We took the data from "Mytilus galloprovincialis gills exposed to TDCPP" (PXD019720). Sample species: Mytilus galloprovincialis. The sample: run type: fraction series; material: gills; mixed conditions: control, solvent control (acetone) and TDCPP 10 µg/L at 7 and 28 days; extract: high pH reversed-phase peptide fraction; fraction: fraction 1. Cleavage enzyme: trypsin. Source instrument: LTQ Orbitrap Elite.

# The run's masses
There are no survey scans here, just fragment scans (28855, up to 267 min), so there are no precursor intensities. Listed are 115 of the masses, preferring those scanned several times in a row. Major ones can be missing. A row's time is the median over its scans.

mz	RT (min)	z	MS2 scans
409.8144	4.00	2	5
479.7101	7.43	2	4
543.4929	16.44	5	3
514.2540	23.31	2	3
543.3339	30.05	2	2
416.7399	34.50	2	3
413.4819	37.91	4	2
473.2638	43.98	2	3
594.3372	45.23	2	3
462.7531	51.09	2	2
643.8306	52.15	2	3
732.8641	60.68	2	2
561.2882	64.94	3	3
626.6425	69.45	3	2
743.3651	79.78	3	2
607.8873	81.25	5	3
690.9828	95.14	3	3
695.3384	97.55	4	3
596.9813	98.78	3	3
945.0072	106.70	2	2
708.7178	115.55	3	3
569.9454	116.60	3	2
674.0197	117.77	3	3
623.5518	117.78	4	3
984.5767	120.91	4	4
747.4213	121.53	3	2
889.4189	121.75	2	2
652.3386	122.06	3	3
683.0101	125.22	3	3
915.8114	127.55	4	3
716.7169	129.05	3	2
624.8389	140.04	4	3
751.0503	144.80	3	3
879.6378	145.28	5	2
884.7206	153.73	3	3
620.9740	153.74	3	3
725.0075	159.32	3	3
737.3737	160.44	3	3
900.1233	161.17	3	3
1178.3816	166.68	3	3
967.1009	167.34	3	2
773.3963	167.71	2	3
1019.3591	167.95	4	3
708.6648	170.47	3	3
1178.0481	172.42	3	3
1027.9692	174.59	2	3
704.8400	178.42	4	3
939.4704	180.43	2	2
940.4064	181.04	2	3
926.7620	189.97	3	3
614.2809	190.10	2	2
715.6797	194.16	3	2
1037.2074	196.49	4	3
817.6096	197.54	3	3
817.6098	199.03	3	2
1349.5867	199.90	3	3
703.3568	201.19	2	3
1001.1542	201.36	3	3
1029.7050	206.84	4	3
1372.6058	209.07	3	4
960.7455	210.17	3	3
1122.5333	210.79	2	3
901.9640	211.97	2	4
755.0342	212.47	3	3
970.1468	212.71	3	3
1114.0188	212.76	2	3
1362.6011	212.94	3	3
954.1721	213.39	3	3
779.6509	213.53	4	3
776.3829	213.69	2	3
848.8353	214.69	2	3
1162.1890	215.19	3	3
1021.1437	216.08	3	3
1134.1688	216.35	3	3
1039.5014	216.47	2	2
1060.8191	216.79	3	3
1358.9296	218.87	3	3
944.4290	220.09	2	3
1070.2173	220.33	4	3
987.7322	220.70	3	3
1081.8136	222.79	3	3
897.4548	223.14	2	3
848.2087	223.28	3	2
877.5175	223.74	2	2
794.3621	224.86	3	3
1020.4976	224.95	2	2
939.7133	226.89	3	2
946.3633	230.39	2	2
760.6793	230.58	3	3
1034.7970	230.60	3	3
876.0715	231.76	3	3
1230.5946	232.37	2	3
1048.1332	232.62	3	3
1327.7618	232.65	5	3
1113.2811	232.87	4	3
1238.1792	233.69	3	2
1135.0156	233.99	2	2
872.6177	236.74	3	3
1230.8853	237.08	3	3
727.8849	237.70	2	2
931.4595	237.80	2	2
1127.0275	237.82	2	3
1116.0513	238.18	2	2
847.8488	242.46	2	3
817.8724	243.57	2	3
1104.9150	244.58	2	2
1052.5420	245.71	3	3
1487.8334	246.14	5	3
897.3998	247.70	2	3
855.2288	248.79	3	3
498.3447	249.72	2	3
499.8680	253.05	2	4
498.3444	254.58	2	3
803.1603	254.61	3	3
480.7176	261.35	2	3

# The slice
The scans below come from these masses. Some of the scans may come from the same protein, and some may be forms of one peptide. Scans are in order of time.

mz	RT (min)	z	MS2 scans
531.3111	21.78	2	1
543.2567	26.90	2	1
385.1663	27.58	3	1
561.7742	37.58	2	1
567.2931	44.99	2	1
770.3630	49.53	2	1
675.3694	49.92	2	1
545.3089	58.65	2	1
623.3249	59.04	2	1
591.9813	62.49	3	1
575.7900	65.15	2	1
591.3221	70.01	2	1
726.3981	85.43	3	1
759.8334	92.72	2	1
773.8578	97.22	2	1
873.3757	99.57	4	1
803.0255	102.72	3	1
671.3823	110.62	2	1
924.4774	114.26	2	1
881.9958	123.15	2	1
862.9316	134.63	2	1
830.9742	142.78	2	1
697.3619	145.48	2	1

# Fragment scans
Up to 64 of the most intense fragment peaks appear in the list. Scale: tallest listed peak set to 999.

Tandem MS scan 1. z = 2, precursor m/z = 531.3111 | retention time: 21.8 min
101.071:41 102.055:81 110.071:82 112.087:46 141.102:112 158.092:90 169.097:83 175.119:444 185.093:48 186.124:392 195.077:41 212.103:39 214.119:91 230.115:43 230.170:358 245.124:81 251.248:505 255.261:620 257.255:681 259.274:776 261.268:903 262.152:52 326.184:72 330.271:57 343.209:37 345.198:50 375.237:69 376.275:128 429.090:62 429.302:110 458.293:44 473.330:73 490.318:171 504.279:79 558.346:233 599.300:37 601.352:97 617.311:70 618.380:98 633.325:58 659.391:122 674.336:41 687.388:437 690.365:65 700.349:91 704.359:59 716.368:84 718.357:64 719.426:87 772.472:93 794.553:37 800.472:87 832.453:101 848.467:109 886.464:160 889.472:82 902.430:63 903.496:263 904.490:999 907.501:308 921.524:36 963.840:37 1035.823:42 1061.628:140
Matched peaks:
102.055 → imm(E)
112.087 → imm(R-NH3)
158.092 → y1-NH3
175.119 → y1
230.170 → cleaved tag
245.124 → y2-NH3
262.152 → y2
330.271 → a1
375.237 → y3
429.302 → b2
504.279 → y4
558.346 → b3
633.325 → y5
659.391 → a4
687.388 → b4
704.359 → y6
800.472 → b5
Likeliest peptide: K(+229.16)AEELSR, medium, 70%; or (+229.16)-KAEELSR, very low, 20%
The doubt is over which residue is modified.
Source protein: Secretory carrier-associated membrane protein (MGAL_10B060579, A0A8B6C9U9)

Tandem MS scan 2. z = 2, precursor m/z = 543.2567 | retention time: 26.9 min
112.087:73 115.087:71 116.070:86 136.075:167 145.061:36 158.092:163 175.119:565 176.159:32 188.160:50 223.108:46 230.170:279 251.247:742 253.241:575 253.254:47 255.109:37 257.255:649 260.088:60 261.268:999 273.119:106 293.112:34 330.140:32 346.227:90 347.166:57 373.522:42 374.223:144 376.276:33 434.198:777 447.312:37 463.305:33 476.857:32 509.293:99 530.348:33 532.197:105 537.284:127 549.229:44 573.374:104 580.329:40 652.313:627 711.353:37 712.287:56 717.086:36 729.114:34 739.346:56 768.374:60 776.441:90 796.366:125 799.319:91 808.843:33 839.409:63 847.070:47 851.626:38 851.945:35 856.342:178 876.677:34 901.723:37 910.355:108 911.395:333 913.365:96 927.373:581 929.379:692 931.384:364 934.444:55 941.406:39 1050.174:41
Matched peaks:
112.087 → imm(R-NH3)
136.075 → imm(Y)
158.092 → y1-NH3
175.119 → y1
230.170 → cleaved tag
260.088 → int. DSG
273.119 → y2-NH3
330.140 → y3-NH3
346.227 → a2
347.166 → y3
374.223 → b2
434.198 → y4
509.293 → a3
532.197 → y5-NH3
537.284 → b3
549.229 → y5
652.313 → b4
711.353 → a5
712.287 → y6
739.346 → b5
768.374 → a6
796.366 → b6
799.319 → y7
911.395 → b7
Likeliest peptide: (+229.16)-GSYDSGDR, high, 99%
Source protein: Heterogeneous nuclear ribonucleoprotein L (MGAL_10B087621, A0A8B6DVD9)

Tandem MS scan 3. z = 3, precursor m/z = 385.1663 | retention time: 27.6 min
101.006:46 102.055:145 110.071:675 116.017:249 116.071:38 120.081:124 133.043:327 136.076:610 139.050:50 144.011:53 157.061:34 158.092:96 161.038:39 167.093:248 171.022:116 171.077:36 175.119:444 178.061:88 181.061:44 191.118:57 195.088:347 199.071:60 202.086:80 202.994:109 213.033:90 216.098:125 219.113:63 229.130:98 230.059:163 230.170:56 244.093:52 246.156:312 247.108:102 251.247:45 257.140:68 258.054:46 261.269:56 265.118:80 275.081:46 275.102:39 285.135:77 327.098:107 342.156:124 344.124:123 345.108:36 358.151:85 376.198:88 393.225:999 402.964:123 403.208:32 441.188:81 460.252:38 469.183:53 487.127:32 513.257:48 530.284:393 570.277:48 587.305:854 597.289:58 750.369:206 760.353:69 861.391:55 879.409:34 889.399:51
Matched peaks:
102.055 → imm(E)
110.071 → imm(H)
120.081 → imm(F)
133.043 → a1
136.076 → imm(Y)
158.092 → y1-NH3
167.093 → int. GH-CO
175.119 → y1
191.118 → int. FA-CO
195.088 → int. GH
216.098 → int. NE-CO
219.113 → int. FA
229.130 → y2-NH3
244.093 → int. NE
246.156 → y2
257.140 → int. HF-CO
258.054 → b2-NH3
275.081 → b2
285.135 → int. HF
342.156 → int. GHF
358.151 → int. YGH
376.198 → y3-NH3
393.225 → y3
513.257 → y4-NH3
530.284 → y4
570.277 → y5-NH3
587.305 → y5
750.369 → y6
879.409 → y7
Likeliest peptide: C(+57.02)NEYGHFAR, high, 99%
Source protein: Cellular nucleic acid-binding protein (MGAL_10B003447, A0A8B6EM47)

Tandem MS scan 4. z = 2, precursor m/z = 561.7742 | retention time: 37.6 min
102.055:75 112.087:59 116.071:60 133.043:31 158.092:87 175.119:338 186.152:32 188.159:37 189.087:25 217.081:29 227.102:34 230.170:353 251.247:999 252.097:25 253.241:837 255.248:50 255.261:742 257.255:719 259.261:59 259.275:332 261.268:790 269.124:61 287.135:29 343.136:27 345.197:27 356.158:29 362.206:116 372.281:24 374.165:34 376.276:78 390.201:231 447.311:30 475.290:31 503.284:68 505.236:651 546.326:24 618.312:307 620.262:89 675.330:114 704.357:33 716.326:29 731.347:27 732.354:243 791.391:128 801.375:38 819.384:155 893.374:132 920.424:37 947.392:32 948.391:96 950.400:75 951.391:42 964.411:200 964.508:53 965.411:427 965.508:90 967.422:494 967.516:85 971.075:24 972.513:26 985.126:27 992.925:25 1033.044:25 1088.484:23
Matched peaks:
102.055 → imm(E)
112.087 → imm(R-NH3)
133.043 → imm(C(cam))
158.092 → y1-NH3
175.119 → y1
230.170 → cleaved tag
287.135 → y2-NH3
362.206 → a1
374.165 → y3-NH3
390.201 → b1
475.290 → a2
503.284 → b2
505.236 → y5
618.312 → b3
620.262 → y6
675.330 → b4
704.357 → a5
716.326 → y7-NH3
732.354 → b5
791.391 → a6
801.375 → b6-H2O
819.384 → b6
Likeliest peptide: (+229.16)-C(+57.02)LDGGSER, high, 99%
Source protein: Thioredoxin domain-containing protein 3 (MGAL_10B021546, A0A8B6BDL3)

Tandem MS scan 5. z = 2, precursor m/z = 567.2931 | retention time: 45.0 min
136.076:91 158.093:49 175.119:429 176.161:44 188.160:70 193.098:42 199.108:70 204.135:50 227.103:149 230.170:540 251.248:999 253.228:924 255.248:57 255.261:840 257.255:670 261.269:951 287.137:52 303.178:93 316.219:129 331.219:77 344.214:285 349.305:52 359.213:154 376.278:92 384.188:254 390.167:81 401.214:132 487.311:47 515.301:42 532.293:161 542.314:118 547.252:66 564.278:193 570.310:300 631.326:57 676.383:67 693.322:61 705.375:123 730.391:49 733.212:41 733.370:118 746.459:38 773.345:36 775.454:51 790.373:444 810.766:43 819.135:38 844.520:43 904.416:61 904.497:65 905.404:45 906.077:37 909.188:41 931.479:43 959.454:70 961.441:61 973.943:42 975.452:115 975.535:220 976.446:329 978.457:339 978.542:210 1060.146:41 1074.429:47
Matched peaks:
136.076 → imm(Y)
158.093 → y1-NH3
175.119 → y1
230.170 → cleaved tag
287.137 → y2-NH3
316.219 → a1
344.214 → b1
384.188 → y3-NH3
390.167 → int. PEY
401.214 → y3
542.314 → a3
547.252 → y4-NH3
564.278 → y4
570.310 → b3
693.322 → y5
705.375 → a4
733.370 → b4
773.345 → y6-NH3
790.373 → y6
Likeliest peptide: (+229.16)-NPEYPER, high, 98%
Source protein: Dynein axonemal intermediate chain 4 (MGAL_10B011448, A0A8B6H5P5)

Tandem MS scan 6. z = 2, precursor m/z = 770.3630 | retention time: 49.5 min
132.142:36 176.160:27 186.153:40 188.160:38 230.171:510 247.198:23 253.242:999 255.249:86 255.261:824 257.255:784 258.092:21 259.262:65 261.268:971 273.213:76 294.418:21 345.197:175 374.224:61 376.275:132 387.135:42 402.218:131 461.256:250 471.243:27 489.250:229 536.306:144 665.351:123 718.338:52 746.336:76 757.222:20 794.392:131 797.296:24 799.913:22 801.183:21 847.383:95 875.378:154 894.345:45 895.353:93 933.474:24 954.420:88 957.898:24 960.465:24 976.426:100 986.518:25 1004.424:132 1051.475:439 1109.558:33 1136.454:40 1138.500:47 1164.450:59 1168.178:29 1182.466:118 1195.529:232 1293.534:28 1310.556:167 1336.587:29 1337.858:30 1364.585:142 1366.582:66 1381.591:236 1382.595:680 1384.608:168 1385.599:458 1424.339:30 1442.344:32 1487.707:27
Matched peaks:
230.171 → cleaved tag
345.197 → b1
374.224 → a2
376.275 → y1
387.135 → int. PC(+57.02)E
402.218 → b2
461.256 → a3
471.243 → b3-H2O
489.250 → b3
536.306 → y2
665.351 → y3
718.338 → a5
746.336 → b5
794.392 → y4
847.383 → a6
875.378 → b6
954.420 → y5
976.426 → a7
1004.424 → b7
1051.475 → y6
1136.454 → a8
1138.500 → y7
1164.450 → b8
1195.529 → y8
Likeliest peptide: (+229.16)-DGSPC(+57.02)EEC(+57.02)K(+229.16), high, 99%
Source protein: Uncharacterized protein (MGAL_10B030373, A0A8B6DR16)

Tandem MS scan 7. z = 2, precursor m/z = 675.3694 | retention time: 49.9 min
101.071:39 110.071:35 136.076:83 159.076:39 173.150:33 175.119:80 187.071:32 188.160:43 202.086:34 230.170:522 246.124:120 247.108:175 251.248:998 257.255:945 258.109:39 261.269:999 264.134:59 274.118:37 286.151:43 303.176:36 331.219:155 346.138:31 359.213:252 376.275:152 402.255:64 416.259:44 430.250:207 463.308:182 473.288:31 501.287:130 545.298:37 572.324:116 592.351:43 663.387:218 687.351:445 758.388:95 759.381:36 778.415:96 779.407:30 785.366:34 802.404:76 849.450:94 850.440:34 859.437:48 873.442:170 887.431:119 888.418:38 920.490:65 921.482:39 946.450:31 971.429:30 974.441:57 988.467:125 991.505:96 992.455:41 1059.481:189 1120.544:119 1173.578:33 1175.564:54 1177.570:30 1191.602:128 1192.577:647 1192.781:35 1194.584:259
Matched peaks:
230.170 → cleaved tag
258.109 → int. AAD
331.219 → a1
359.213 → b1
376.275 → y1
402.255 → a2
430.250 → b2
463.308 → y2
473.288 → a3
501.287 → b3
572.324 → b4
592.351 → y3
663.387 → y4
687.351 → b5
758.388 → b6
778.415 → y5
849.450 → y6
859.437 → a7
887.431 → b7
920.490 → y7
Likeliest peptide: (+229.16)-EAAADAESK(+229.16), high, 99%
Source protein: Eukaryotic translation initiation factor 4H (MGAL_10B006595, A0A8B6C3A0)

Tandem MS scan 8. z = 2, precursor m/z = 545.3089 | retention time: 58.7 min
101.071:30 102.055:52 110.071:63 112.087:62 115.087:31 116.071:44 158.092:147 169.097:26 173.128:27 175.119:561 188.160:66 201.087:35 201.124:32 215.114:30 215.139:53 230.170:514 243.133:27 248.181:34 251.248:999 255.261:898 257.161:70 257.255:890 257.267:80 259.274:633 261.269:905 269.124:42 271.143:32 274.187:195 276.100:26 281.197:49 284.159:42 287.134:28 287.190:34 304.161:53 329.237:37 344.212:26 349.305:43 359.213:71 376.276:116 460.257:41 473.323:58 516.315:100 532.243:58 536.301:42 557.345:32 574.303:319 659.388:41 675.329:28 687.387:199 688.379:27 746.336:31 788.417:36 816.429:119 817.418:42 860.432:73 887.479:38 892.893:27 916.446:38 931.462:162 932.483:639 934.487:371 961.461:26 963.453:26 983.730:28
Matched peaks:
102.055 → imm(E)
112.087 → imm(R-NH3)
158.092 → y1-NH3
175.119 → y1
230.170 → cleaved tag
257.161 → y2-NH3
274.187 → y2
287.190 → b1
516.315 → y4
536.301 → parent-H2O++
574.303 → b4
659.388 → a5
687.387 → b5
816.429 → b6
Likeliest peptide: (+229.16)-GASEIEVR, low, 55%; or (+229.16)-NLTEEVR, very low, 5%
More than one sequence is compatible with the scan.
Source protein: DUF4549 domain-containing protein (MGAL_10B076863, A0A8B6GK05), if the peptide is right

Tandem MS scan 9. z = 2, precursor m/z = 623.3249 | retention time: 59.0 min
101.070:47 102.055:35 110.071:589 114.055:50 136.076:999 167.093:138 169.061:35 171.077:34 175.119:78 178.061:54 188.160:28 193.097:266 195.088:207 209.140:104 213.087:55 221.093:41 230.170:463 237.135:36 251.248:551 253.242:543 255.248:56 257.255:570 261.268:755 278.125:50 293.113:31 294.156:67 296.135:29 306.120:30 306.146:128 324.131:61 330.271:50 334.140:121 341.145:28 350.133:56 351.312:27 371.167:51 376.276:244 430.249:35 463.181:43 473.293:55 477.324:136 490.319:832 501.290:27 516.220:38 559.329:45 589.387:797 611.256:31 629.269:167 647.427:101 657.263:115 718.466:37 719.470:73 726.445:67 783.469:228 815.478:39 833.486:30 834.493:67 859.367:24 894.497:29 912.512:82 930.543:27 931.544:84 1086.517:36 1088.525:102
Matched peaks:
102.055 → imm(E)
110.071 → imm(H)
114.055 → b1
136.076 → imm(Y)
167.093 → int. GH-CO
171.077 → b2
193.097 → int. GY-CO
195.088 → int. GH
209.140 → int. HV-CO
221.093 → int. GY
230.170 → cleaved tag
237.135 → int. HV
293.113 → int. YE
294.156 → int. GHV
306.120 → int. EGH-H2O
306.146 → a3
324.131 → int. EGH
334.140 → b3
350.133 → int. GYE
376.276 → y1
463.181 → b4
473.293 → y2-NH3
490.319 → y2
589.387 → y3
629.269 → a6
657.263 → b6
726.445 → y4
783.469 → y5
894.497 → y6-H2O
912.512 → y6
Likeliest peptide: (+42.01)-AGYEGHVNK(+229.16), high, 99%
Source protein: Heterogeneous nuclear ribonucleoprotein L (MGAL_10B087621, A0A8B6DVD9)

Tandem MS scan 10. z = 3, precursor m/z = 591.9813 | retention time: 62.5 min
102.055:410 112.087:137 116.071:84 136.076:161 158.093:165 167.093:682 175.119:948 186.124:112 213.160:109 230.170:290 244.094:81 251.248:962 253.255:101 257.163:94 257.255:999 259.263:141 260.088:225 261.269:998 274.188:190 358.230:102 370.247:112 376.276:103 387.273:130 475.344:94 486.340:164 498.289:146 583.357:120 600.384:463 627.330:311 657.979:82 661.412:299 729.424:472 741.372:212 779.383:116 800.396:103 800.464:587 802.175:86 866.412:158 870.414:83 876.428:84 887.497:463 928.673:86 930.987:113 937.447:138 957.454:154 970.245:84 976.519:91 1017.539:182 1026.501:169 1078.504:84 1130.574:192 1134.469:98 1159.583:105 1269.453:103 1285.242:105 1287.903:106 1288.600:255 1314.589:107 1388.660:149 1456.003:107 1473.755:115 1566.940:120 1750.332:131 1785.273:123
Matched peaks:
102.055 → imm(E)
112.087 → imm(R-NH3)
158.093 → y1-NH3
175.119 → y1
230.170 → cleaved tag
257.163 → y2-NH3
274.188 → y2
370.247 → y3-NH3
387.273 → y3
486.340 → y4
498.289 → b2-NH3
583.357 → y5-NH3
600.384 → y5
627.330 → b3-NH3
729.424 → y6
741.372 → b4-NH3
800.464 → y7
870.414 → b5-NH3
887.497 → y8
957.454 → b6-NH3
1130.574 → y10
1288.600 → b9
1388.660 → y12
Likeliest peptide: (+229.16)-REENESAENVLVR, high, 99%
Source protein: Prefoldin subunit 3 (MGAL_10B048039, A0A8B6GC26)

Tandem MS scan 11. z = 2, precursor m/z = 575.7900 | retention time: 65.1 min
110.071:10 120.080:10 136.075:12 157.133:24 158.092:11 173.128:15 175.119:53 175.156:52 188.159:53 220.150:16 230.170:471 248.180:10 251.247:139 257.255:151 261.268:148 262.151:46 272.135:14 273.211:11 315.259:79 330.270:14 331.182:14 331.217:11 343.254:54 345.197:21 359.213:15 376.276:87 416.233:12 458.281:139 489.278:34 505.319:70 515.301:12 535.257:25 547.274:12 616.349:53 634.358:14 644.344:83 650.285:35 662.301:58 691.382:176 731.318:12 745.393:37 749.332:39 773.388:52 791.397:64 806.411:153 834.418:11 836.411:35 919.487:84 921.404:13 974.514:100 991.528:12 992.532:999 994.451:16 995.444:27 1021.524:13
Matched peaks:
158.092 → y1-NH3
175.119 → y1
230.170 → cleaved tag
272.135 → y2-NH3
345.197 → b1
416.233 → b2
489.278 → y4
547.274 → b3
662.301 → b4
731.318 → b5-H2O
749.332 → b5
Likeliest peptide: (+229.16)-DAMDSINR, fairly high, 90%
Source protein: Poly [ADP-ribose] polymerase (MGAL_10B039851, A0A8B6DPF3)

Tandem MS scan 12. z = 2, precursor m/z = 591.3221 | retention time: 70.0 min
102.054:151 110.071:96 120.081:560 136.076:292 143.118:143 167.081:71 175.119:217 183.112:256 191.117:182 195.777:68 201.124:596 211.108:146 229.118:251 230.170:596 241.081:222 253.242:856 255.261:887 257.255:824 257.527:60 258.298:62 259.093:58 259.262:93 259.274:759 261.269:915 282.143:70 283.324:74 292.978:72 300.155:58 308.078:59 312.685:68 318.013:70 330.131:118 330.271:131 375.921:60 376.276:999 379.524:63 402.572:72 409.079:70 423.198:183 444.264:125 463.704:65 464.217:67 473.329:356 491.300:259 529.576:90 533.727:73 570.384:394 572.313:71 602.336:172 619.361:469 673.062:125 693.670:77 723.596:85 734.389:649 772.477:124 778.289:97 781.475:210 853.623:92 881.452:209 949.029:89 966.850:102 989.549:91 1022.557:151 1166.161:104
Matched peaks:
102.054 → a1
230.170 → cleaved tag
241.081 → b2-H2O
259.093 → b2
330.131 → b3
376.276 → y1
473.329 → y2
570.384 → y3
781.475 → y5
Likeliest peptide: (+42.01)-SEAAPNPPK(+229.16), medium, 80%
Source protein: Large ribosomal subunit protein eL33 (MGAL_10B075712, A0A8B6D618), if the peptide is right

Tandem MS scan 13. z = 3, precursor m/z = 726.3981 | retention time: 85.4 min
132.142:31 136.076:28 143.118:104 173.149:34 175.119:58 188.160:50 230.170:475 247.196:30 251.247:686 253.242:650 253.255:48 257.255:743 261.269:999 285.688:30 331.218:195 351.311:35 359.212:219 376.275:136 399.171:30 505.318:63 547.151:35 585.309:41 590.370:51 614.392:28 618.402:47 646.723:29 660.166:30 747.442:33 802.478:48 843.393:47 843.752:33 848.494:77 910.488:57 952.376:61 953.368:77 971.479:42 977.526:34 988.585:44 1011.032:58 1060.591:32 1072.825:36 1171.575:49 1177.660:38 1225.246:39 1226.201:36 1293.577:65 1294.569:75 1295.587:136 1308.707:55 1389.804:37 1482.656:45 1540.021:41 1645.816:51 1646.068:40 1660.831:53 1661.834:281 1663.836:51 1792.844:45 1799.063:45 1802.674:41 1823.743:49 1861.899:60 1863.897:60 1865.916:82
Matched peaks:
230.170 → cleaved tag
331.218 → a1
359.212 → b1
376.275 → y1
505.318 → y2
585.309 → b3
618.402 → y3
747.442 → y4
843.393 → b5
848.494 → y5
977.526 → y6
Likeliest peptide: (+229.16)-EPEEEK(+229.16)ETEIEK(+229.16), fairly high, 90%
Source protein: H15 domain-containing protein (MGAL_10B093804, A0A8B6DHD7)

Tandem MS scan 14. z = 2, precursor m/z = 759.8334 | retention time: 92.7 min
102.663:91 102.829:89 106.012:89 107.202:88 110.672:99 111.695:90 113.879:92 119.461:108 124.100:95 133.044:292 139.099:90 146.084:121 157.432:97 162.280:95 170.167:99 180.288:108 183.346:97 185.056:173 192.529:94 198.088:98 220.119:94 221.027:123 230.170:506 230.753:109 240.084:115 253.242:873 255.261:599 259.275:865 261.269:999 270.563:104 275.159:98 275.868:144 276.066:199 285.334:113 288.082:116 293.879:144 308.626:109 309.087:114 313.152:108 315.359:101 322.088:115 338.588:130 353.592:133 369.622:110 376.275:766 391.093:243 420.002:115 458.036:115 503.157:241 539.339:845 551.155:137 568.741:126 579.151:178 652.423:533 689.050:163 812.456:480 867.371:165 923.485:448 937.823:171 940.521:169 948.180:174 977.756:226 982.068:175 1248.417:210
Matched peaks:
133.044 → a1
230.170 → cleaved tag
276.066 → b2
288.082 → int. DDG
376.275 → y1
391.093 → b3
539.339 → y2
579.151 → b5
652.423 → y3
812.456 → y4
923.485 → y5-NH3
940.521 → y5
Likeliest peptide: C(+57.02)DDGMQC(+57.02)IYK(+229.16), high, 99%
Source protein: Uncharacterized protein (MGAL_10B091133, A0A8B6BSJ4)

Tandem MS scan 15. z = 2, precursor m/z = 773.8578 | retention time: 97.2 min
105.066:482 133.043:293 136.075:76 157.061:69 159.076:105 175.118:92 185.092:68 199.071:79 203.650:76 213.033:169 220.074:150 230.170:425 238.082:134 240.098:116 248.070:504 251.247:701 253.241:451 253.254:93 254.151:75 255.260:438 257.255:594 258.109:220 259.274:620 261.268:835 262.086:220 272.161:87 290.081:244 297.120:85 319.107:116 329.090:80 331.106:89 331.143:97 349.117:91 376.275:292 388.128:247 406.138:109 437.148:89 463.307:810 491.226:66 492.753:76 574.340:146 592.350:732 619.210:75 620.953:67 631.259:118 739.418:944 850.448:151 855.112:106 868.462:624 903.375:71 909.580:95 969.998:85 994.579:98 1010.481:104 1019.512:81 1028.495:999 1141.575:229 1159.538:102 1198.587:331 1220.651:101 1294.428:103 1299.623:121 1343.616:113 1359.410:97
Matched peaks:
133.043 → imm(C(cam))
159.076 → int. TG
220.074 → a2
230.170 → cleaved tag
248.070 → b2
254.151 → int. TGL-H2O
262.086 → int. C(+57.02)T
272.161 → int. TGL
290.081 → int. C(+57.02)E
319.107 → int. C(+57.02)TG
331.106 → b3-H2O
331.143 → int. GLC(+57.02)
349.117 → b3
376.275 → y1
388.128 → b4-H2O
406.138 → b4
437.148 → int. C(+57.02)EF
463.307 → y2
574.340 → y3-H2O
592.350 → y3
739.418 → y4
850.448 → y5-H2O
868.462 → y5
1010.481 → y6-H2O
1028.495 → y6
1141.575 → y7
1198.587 → y8
Likeliest peptide: SC(+57.02)TGLC(+57.02)EFESK(+229.16), high, 99%
Source protein: Heterogeneous nuclear ribonucleoprotein L (MGAL_10B087621, A0A8B6DVD9)

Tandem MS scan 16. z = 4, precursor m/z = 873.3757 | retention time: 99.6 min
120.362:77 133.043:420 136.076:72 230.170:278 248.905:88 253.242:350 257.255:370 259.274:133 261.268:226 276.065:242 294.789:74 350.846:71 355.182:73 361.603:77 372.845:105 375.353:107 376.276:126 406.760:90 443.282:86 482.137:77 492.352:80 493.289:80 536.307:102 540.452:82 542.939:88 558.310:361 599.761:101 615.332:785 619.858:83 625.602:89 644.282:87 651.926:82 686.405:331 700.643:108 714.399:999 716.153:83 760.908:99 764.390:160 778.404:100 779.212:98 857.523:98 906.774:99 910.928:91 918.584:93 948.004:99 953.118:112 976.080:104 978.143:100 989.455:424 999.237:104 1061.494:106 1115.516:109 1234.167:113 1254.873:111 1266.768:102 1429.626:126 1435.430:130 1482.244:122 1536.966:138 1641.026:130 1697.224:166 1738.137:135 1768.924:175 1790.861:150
Matched peaks:
133.043 → imm(C(cam))
230.170 → cleaved tag
376.276 → y1
443.282 → b2
536.307 → y2
558.310 → b3
615.332 → b4
686.405 → a5
714.399 → b5
764.390 → y4
989.455 → b7
Likeliest peptide: (+229.16)-VNDGVC(+57.02)DC(+57.02)C(+57.02)DGTDEDAGRIEC(+57.02)VNNC(+57.02)K(+229.16), fairly high, 90%
Source protein: Glucosidase 2 subunit beta (MGAL_10B008376, A0A8B6BHJ8)

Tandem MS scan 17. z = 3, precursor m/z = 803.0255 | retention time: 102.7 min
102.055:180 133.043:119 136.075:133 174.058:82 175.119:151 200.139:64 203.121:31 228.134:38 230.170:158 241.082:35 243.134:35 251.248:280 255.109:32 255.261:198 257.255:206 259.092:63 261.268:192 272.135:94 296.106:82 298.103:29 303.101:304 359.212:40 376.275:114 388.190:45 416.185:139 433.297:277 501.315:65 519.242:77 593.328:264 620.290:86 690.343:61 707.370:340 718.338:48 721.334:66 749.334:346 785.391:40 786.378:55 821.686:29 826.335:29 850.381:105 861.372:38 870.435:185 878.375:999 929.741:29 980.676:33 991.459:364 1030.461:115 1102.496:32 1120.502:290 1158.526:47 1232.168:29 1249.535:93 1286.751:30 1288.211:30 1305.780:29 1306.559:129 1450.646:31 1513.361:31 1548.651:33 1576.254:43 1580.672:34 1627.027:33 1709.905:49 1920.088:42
Matched peaks:
102.055 → imm(E)
133.043 → imm(C(cam))
136.075 → imm(Y)
230.170 → cleaved tag
241.082 → int. EE-H2O
243.134 → int. EL
259.092 → int. EE
359.212 → b1
376.275 → y1
433.297 → y2
519.242 → b2
593.328 → y3
620.290 → b3
690.343 → y4-NH3
707.370 → y4
721.334 → a4
749.334 → b4
850.381 → a5
870.435 → y5
878.375 → b5
991.459 → b6
1030.461 → y6
1102.496 → b7-H2O
1120.502 → b7
1158.526 → y8
1249.535 → b8
1306.559 → b9
Likeliest peptide: (+229.16)-EC(+57.02)TEELEEGAC(+57.02)YNC(+57.02)GK(+229.16), high, 99%
Source protein: Cellular nucleic acid-binding protein (MGAL_10B003447, A0A8B6EM47)

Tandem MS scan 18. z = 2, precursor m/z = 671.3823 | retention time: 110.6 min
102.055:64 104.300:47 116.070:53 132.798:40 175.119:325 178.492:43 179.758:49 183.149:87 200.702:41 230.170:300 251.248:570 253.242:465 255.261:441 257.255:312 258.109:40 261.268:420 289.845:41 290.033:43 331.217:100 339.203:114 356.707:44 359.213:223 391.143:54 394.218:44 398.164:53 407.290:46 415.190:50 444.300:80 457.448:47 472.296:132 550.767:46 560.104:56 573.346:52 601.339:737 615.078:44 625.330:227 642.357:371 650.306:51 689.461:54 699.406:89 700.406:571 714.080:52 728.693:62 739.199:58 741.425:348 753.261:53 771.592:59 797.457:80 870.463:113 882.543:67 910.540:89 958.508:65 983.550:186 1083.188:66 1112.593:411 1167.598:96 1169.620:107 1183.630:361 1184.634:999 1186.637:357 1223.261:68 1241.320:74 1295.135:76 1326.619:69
Matched peaks:
102.055 → imm(E)
175.119 → y1
230.170 → cleaved tag
331.217 → a1
339.203 → int. PLQ
359.213 → b1
415.190 → y3-NH3
444.300 → a2
472.296 → b2
573.346 → a3
601.339 → b3
625.330 → y5-NH3
642.357 → y5
700.406 → b4
741.425 → y6
797.457 → b5
870.463 → y7
882.543 → a6
910.540 → b6
983.550 → y8
Likeliest peptide: (+229.16)-EIEVPLQER, high, 99%
Source protein: Protein phosphatase 1 regulatory subunit 36 (MGAL_10B029430, A0A8B6CIU6)

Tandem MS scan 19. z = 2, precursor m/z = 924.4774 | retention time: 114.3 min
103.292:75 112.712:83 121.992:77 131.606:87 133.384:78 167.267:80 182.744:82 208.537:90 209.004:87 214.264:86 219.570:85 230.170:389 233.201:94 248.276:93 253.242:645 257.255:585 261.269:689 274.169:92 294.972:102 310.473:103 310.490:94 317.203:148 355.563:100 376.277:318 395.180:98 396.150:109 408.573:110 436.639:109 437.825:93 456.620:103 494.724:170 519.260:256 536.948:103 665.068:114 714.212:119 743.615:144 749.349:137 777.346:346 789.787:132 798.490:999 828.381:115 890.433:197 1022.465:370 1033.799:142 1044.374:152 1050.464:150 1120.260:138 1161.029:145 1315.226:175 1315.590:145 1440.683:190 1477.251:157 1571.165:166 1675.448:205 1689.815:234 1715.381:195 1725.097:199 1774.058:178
Matched peaks:
230.170 → cleaved tag
317.203 → b1
376.277 → y1
519.260 → b3
749.349 → a5
777.346 → b5
798.490 → y5
890.433 → b6
1022.465 → a7
1050.464 → b7
Likeliest peptide: (+229.16)-SSDEELC(+57.02)PPLDK(+229.16), high, 98%
Source protein: Uncharacterized protein (MGAL_10B030373, A0A8B6DR16)

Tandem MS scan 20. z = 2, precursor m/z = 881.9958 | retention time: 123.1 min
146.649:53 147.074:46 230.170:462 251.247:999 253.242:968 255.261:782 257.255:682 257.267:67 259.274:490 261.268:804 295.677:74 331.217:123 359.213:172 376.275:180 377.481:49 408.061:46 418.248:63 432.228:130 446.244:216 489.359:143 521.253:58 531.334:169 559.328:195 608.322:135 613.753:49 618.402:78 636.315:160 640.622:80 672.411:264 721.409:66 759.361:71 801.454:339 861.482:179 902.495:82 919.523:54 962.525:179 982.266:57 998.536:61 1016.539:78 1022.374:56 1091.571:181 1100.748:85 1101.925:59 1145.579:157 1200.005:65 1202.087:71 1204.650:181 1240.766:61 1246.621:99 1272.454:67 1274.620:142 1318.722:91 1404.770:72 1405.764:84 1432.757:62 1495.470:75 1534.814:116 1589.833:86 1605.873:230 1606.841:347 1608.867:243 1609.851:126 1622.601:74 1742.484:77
Matched peaks:
230.170 → cleaved tag
331.217 → a1
359.213 → b1
376.275 → y1
418.248 → a2
446.244 → b2
489.359 → y2
531.334 → a3
559.328 → b3
618.402 → y3
672.411 → b4
801.454 → b5
861.482 → y5
902.495 → b6
962.525 → y6
998.536 → b7-H2O
1016.539 → b7
1091.571 → y7
1145.579 → b8
1204.650 → y8
1274.620 → b9
1404.770 → y10
1405.764 → y10 isotope
Likeliest peptide: (+229.16)-ESLLETNEEIK(+229.16), high, 99%
Source protein: Uncharacterized protein (MGAL_10B086824, A0A8B6F9D5)

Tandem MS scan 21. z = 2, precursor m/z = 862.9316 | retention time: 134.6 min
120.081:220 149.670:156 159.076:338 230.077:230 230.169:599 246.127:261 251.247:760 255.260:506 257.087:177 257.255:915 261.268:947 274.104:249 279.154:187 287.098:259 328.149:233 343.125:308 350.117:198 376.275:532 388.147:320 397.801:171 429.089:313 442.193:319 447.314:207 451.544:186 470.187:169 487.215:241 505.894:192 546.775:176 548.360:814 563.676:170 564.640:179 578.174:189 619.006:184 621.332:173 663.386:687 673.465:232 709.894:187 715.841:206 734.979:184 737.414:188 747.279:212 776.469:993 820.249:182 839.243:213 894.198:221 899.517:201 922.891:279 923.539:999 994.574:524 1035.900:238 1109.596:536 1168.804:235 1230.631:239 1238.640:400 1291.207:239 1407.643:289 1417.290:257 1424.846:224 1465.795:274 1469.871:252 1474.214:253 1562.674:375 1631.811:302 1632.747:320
Matched peaks:
120.081 → imm(F)
159.076 → b2
230.169 → cleaved tag
274.104 → b3
287.098 → int. GDN
376.275 → y1
388.147 → b4
447.314 → y2
470.187 → b5-NH3
487.215 → b5
548.360 → y3
663.386 → y4
776.469 → y5
923.539 → y6
994.574 → y7
1109.596 → y8
1238.640 → y9
Likeliest peptide: TGDNVEDAFLDTAK(+229.16), high, 99%
Source protein: Ras-related protein Rab-14 (MGAL_10B031059, A0A8B6CUP7)

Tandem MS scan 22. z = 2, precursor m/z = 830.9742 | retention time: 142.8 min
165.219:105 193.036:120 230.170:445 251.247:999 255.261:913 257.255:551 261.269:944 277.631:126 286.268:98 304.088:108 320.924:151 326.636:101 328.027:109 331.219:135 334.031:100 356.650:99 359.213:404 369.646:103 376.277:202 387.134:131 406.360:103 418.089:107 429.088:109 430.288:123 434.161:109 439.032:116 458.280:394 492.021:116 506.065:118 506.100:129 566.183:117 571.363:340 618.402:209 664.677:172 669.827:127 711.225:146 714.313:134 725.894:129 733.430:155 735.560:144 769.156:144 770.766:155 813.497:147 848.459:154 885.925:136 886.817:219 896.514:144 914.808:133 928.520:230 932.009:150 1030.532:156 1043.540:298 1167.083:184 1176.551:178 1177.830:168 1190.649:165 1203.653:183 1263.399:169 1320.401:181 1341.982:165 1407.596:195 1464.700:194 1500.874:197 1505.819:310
Matched peaks:
230.170 → cleaved tag
331.219 → a1
359.213 → b1
376.277 → y1
430.288 → a2
458.280 → b2
571.363 → b3
618.402 → y3
733.430 → y4
813.497 → b5
848.459 → y5
928.520 → b6
1043.540 → b7
1203.653 → y8
Likeliest peptide: (+229.16)-EVLLEDDLEK(+229.16), high, 99%
Source protein: Dynein axonemal intermediate chain 4 (MGAL_10B011448, A0A8B6H5P5)

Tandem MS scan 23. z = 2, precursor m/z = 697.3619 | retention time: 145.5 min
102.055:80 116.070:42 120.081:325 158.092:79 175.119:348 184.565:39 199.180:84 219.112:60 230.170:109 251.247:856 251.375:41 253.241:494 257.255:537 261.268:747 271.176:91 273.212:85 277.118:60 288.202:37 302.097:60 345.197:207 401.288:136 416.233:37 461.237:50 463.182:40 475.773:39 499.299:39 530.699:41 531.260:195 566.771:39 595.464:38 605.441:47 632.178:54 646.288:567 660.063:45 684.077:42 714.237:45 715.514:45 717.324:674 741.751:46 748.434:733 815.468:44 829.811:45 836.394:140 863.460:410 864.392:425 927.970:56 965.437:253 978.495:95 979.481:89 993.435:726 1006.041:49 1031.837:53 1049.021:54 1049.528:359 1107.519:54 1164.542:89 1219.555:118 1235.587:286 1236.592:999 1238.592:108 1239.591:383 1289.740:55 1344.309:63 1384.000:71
Matched peaks:
102.055 → imm(E)
120.081 → imm(F)
158.092 → y1-NH3
175.119 → y1
219.112 → int. AF
230.170 → cleaved tag
271.176 → y2-NH3
277.118 → int. FE
288.202 → y2
302.097 → int. ADD
345.197 → b1
401.288 → y3
416.233 → b2
461.237 → int. AFEL
463.182 → int. DAFE
531.260 → b3
646.288 → b4
717.324 → b5
748.434 → y6
836.394 → a6
863.460 → y7
864.392 → b6
965.437 → a7
978.495 → y8
993.435 → b7
1049.528 → y9
Likeliest peptide: (+229.16)-DADDAFELIR, high, 99%
Source protein: Valacyclovir hydrolase (MGAL_10B057129, A0A8B6FH65)

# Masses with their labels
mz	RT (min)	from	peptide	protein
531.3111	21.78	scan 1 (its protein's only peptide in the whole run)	K(+229.16)AEELSR (site uncertain)	Secretory carrier-associated membrane protein (A0A8B6C9U9) (rests on one peptide)
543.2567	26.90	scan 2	(+229.16)-GSYDSGDR	Heterogeneous nuclear ribonucleoprotein L (A0A8B6DVD9)
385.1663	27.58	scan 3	C(+57.02)NEYGHFAR	Cellular nucleic acid-binding protein (A0A8B6EM47)
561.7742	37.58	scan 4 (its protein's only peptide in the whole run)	(+229.16)-C(+57.02)LDGGSER	Thioredoxin domain-containing protein 3 (A0A8B6BDL3) (rests on one peptide)
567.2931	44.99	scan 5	(+229.16)-NPEYPER	Dynein axonemal intermediate chain 4 (A0A8B6H5P5)
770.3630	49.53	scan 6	(+229.16)-DGSPC(+57.02)EEC(+57.02)K(+229.16)	Uncharacterized protein (A0A8B6DR16)
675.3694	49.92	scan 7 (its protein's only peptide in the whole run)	(+229.16)-EAAADAESK(+229.16)	Eukaryotic translation initiation factor 4H (A0A8B6C3A0) (rests on one peptide)
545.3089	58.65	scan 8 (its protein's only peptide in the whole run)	(+229.16)-GASEIEVR (uncertain)	DUF4549 domain-containing protein (A0A8B6GK05), if the peptide is right (rests on one peptide)
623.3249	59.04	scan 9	(+42.01)-AGYEGHVNK(+229.16)	Heterogeneous nuclear ribonucleoprotein L (A0A8B6DVD9)
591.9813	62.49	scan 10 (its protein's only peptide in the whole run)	(+229.16)-REENESAENVLVR	Prefoldin subunit 3 (A0A8B6GC26) (rests on one peptide)
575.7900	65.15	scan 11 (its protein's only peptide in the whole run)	(+229.16)-DAMDSINR	Poly [ADP-ribose] polymerase (A0A8B6DPF3) (rests on one peptide)
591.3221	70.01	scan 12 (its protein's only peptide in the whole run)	(+42.01)-SEAAPNPPK(+229.16) (uncertain)	Large ribosomal subunit protein eL33 (A0A8B6D618), if the peptide is right (rests on one peptide)
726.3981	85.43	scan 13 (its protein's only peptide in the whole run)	(+229.16)-EPEEEK(+229.16)ETEIEK(+229.16)	H15 domain-containing protein (A0A8B6DHD7) (rests on one peptide)
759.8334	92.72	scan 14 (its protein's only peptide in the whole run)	C(+57.02)DDGMQC(+57.02)IYK(+229.16)	Uncharacterized protein (A0A8B6BSJ4) (rests on one peptide)
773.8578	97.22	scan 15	SC(+57.02)TGLC(+57.02)EFESK(+229.16)	Heterogeneous nuclear ribonucleoprotein L (A0A8B6DVD9)
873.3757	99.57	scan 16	(+229.16)-VNDGVC(+57.02)DC(+57.02)C(+57.02)DGTDEDAGRIEC(+57.02)VNNC(+57.02)K(+229.16)	Glucosidase 2 subunit beta (A0A8B6BHJ8)
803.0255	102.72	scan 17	(+229.16)-EC(+57.02)TEELEEGAC(+57.02)YNC(+57.02)GK(+229.16)	Cellular nucleic acid-binding protein (A0A8B6EM47)
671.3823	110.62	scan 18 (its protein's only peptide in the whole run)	(+229.16)-EIEVPLQER	Protein phosphatase 1 regulatory subunit 36 (A0A8B6CIU6) (rests on one peptide)
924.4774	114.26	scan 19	(+229.16)-SSDEELC(+57.02)PPLDK(+229.16)	Uncharacterized protein (A0A8B6DR16)
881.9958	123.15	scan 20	(+229.16)-ESLLETNEEIK(+229.16)	Uncharacterized protein (A0A8B6F9D5)
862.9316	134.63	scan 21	TGDNVEDAFLDTAK(+229.16)	Ras-related protein Rab-14 (A0A8B6CUP7)
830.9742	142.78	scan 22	(+229.16)-EVLLEDDLEK(+229.16)	Dynein axonemal intermediate chain 4 (A0A8B6H5P5)
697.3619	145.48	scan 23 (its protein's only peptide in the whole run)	(+229.16)-DADDAFELIR	Valacyclovir hydrolase (A0A8B6FH65) (rests on one peptide)

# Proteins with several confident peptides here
- Scans 2, 9 and 15: 3 peptides of Heterogeneous nuclear ribonucleoprotein L (MGAL_10B087621, A0A8B6DVD9). These scans cover residues 2-10, 359-366 and 557-567 of its 628 residues.
- Scans 3 and 17: 2 peptides of Cellular nucleic acid-binding protein (MGAL_10B003447, A0A8B6EM47). These scans cover residues 84-99 and 222-230 of its 234 residues.
- Scans 5 and 22: 2 peptides of Dynein axonemal intermediate chain 4 (MGAL_10B011448, A0A8B6H5P5). These scans cover residues 180-189 and 480-486 of its 756 residues.
- Scans 6 and 19: 2 peptides of Uncharacterized protein (MGAL_10B030373, A0A8B6DR16). These scans cover residues 1544-1552 and 1749-1760 of its 2058 residues.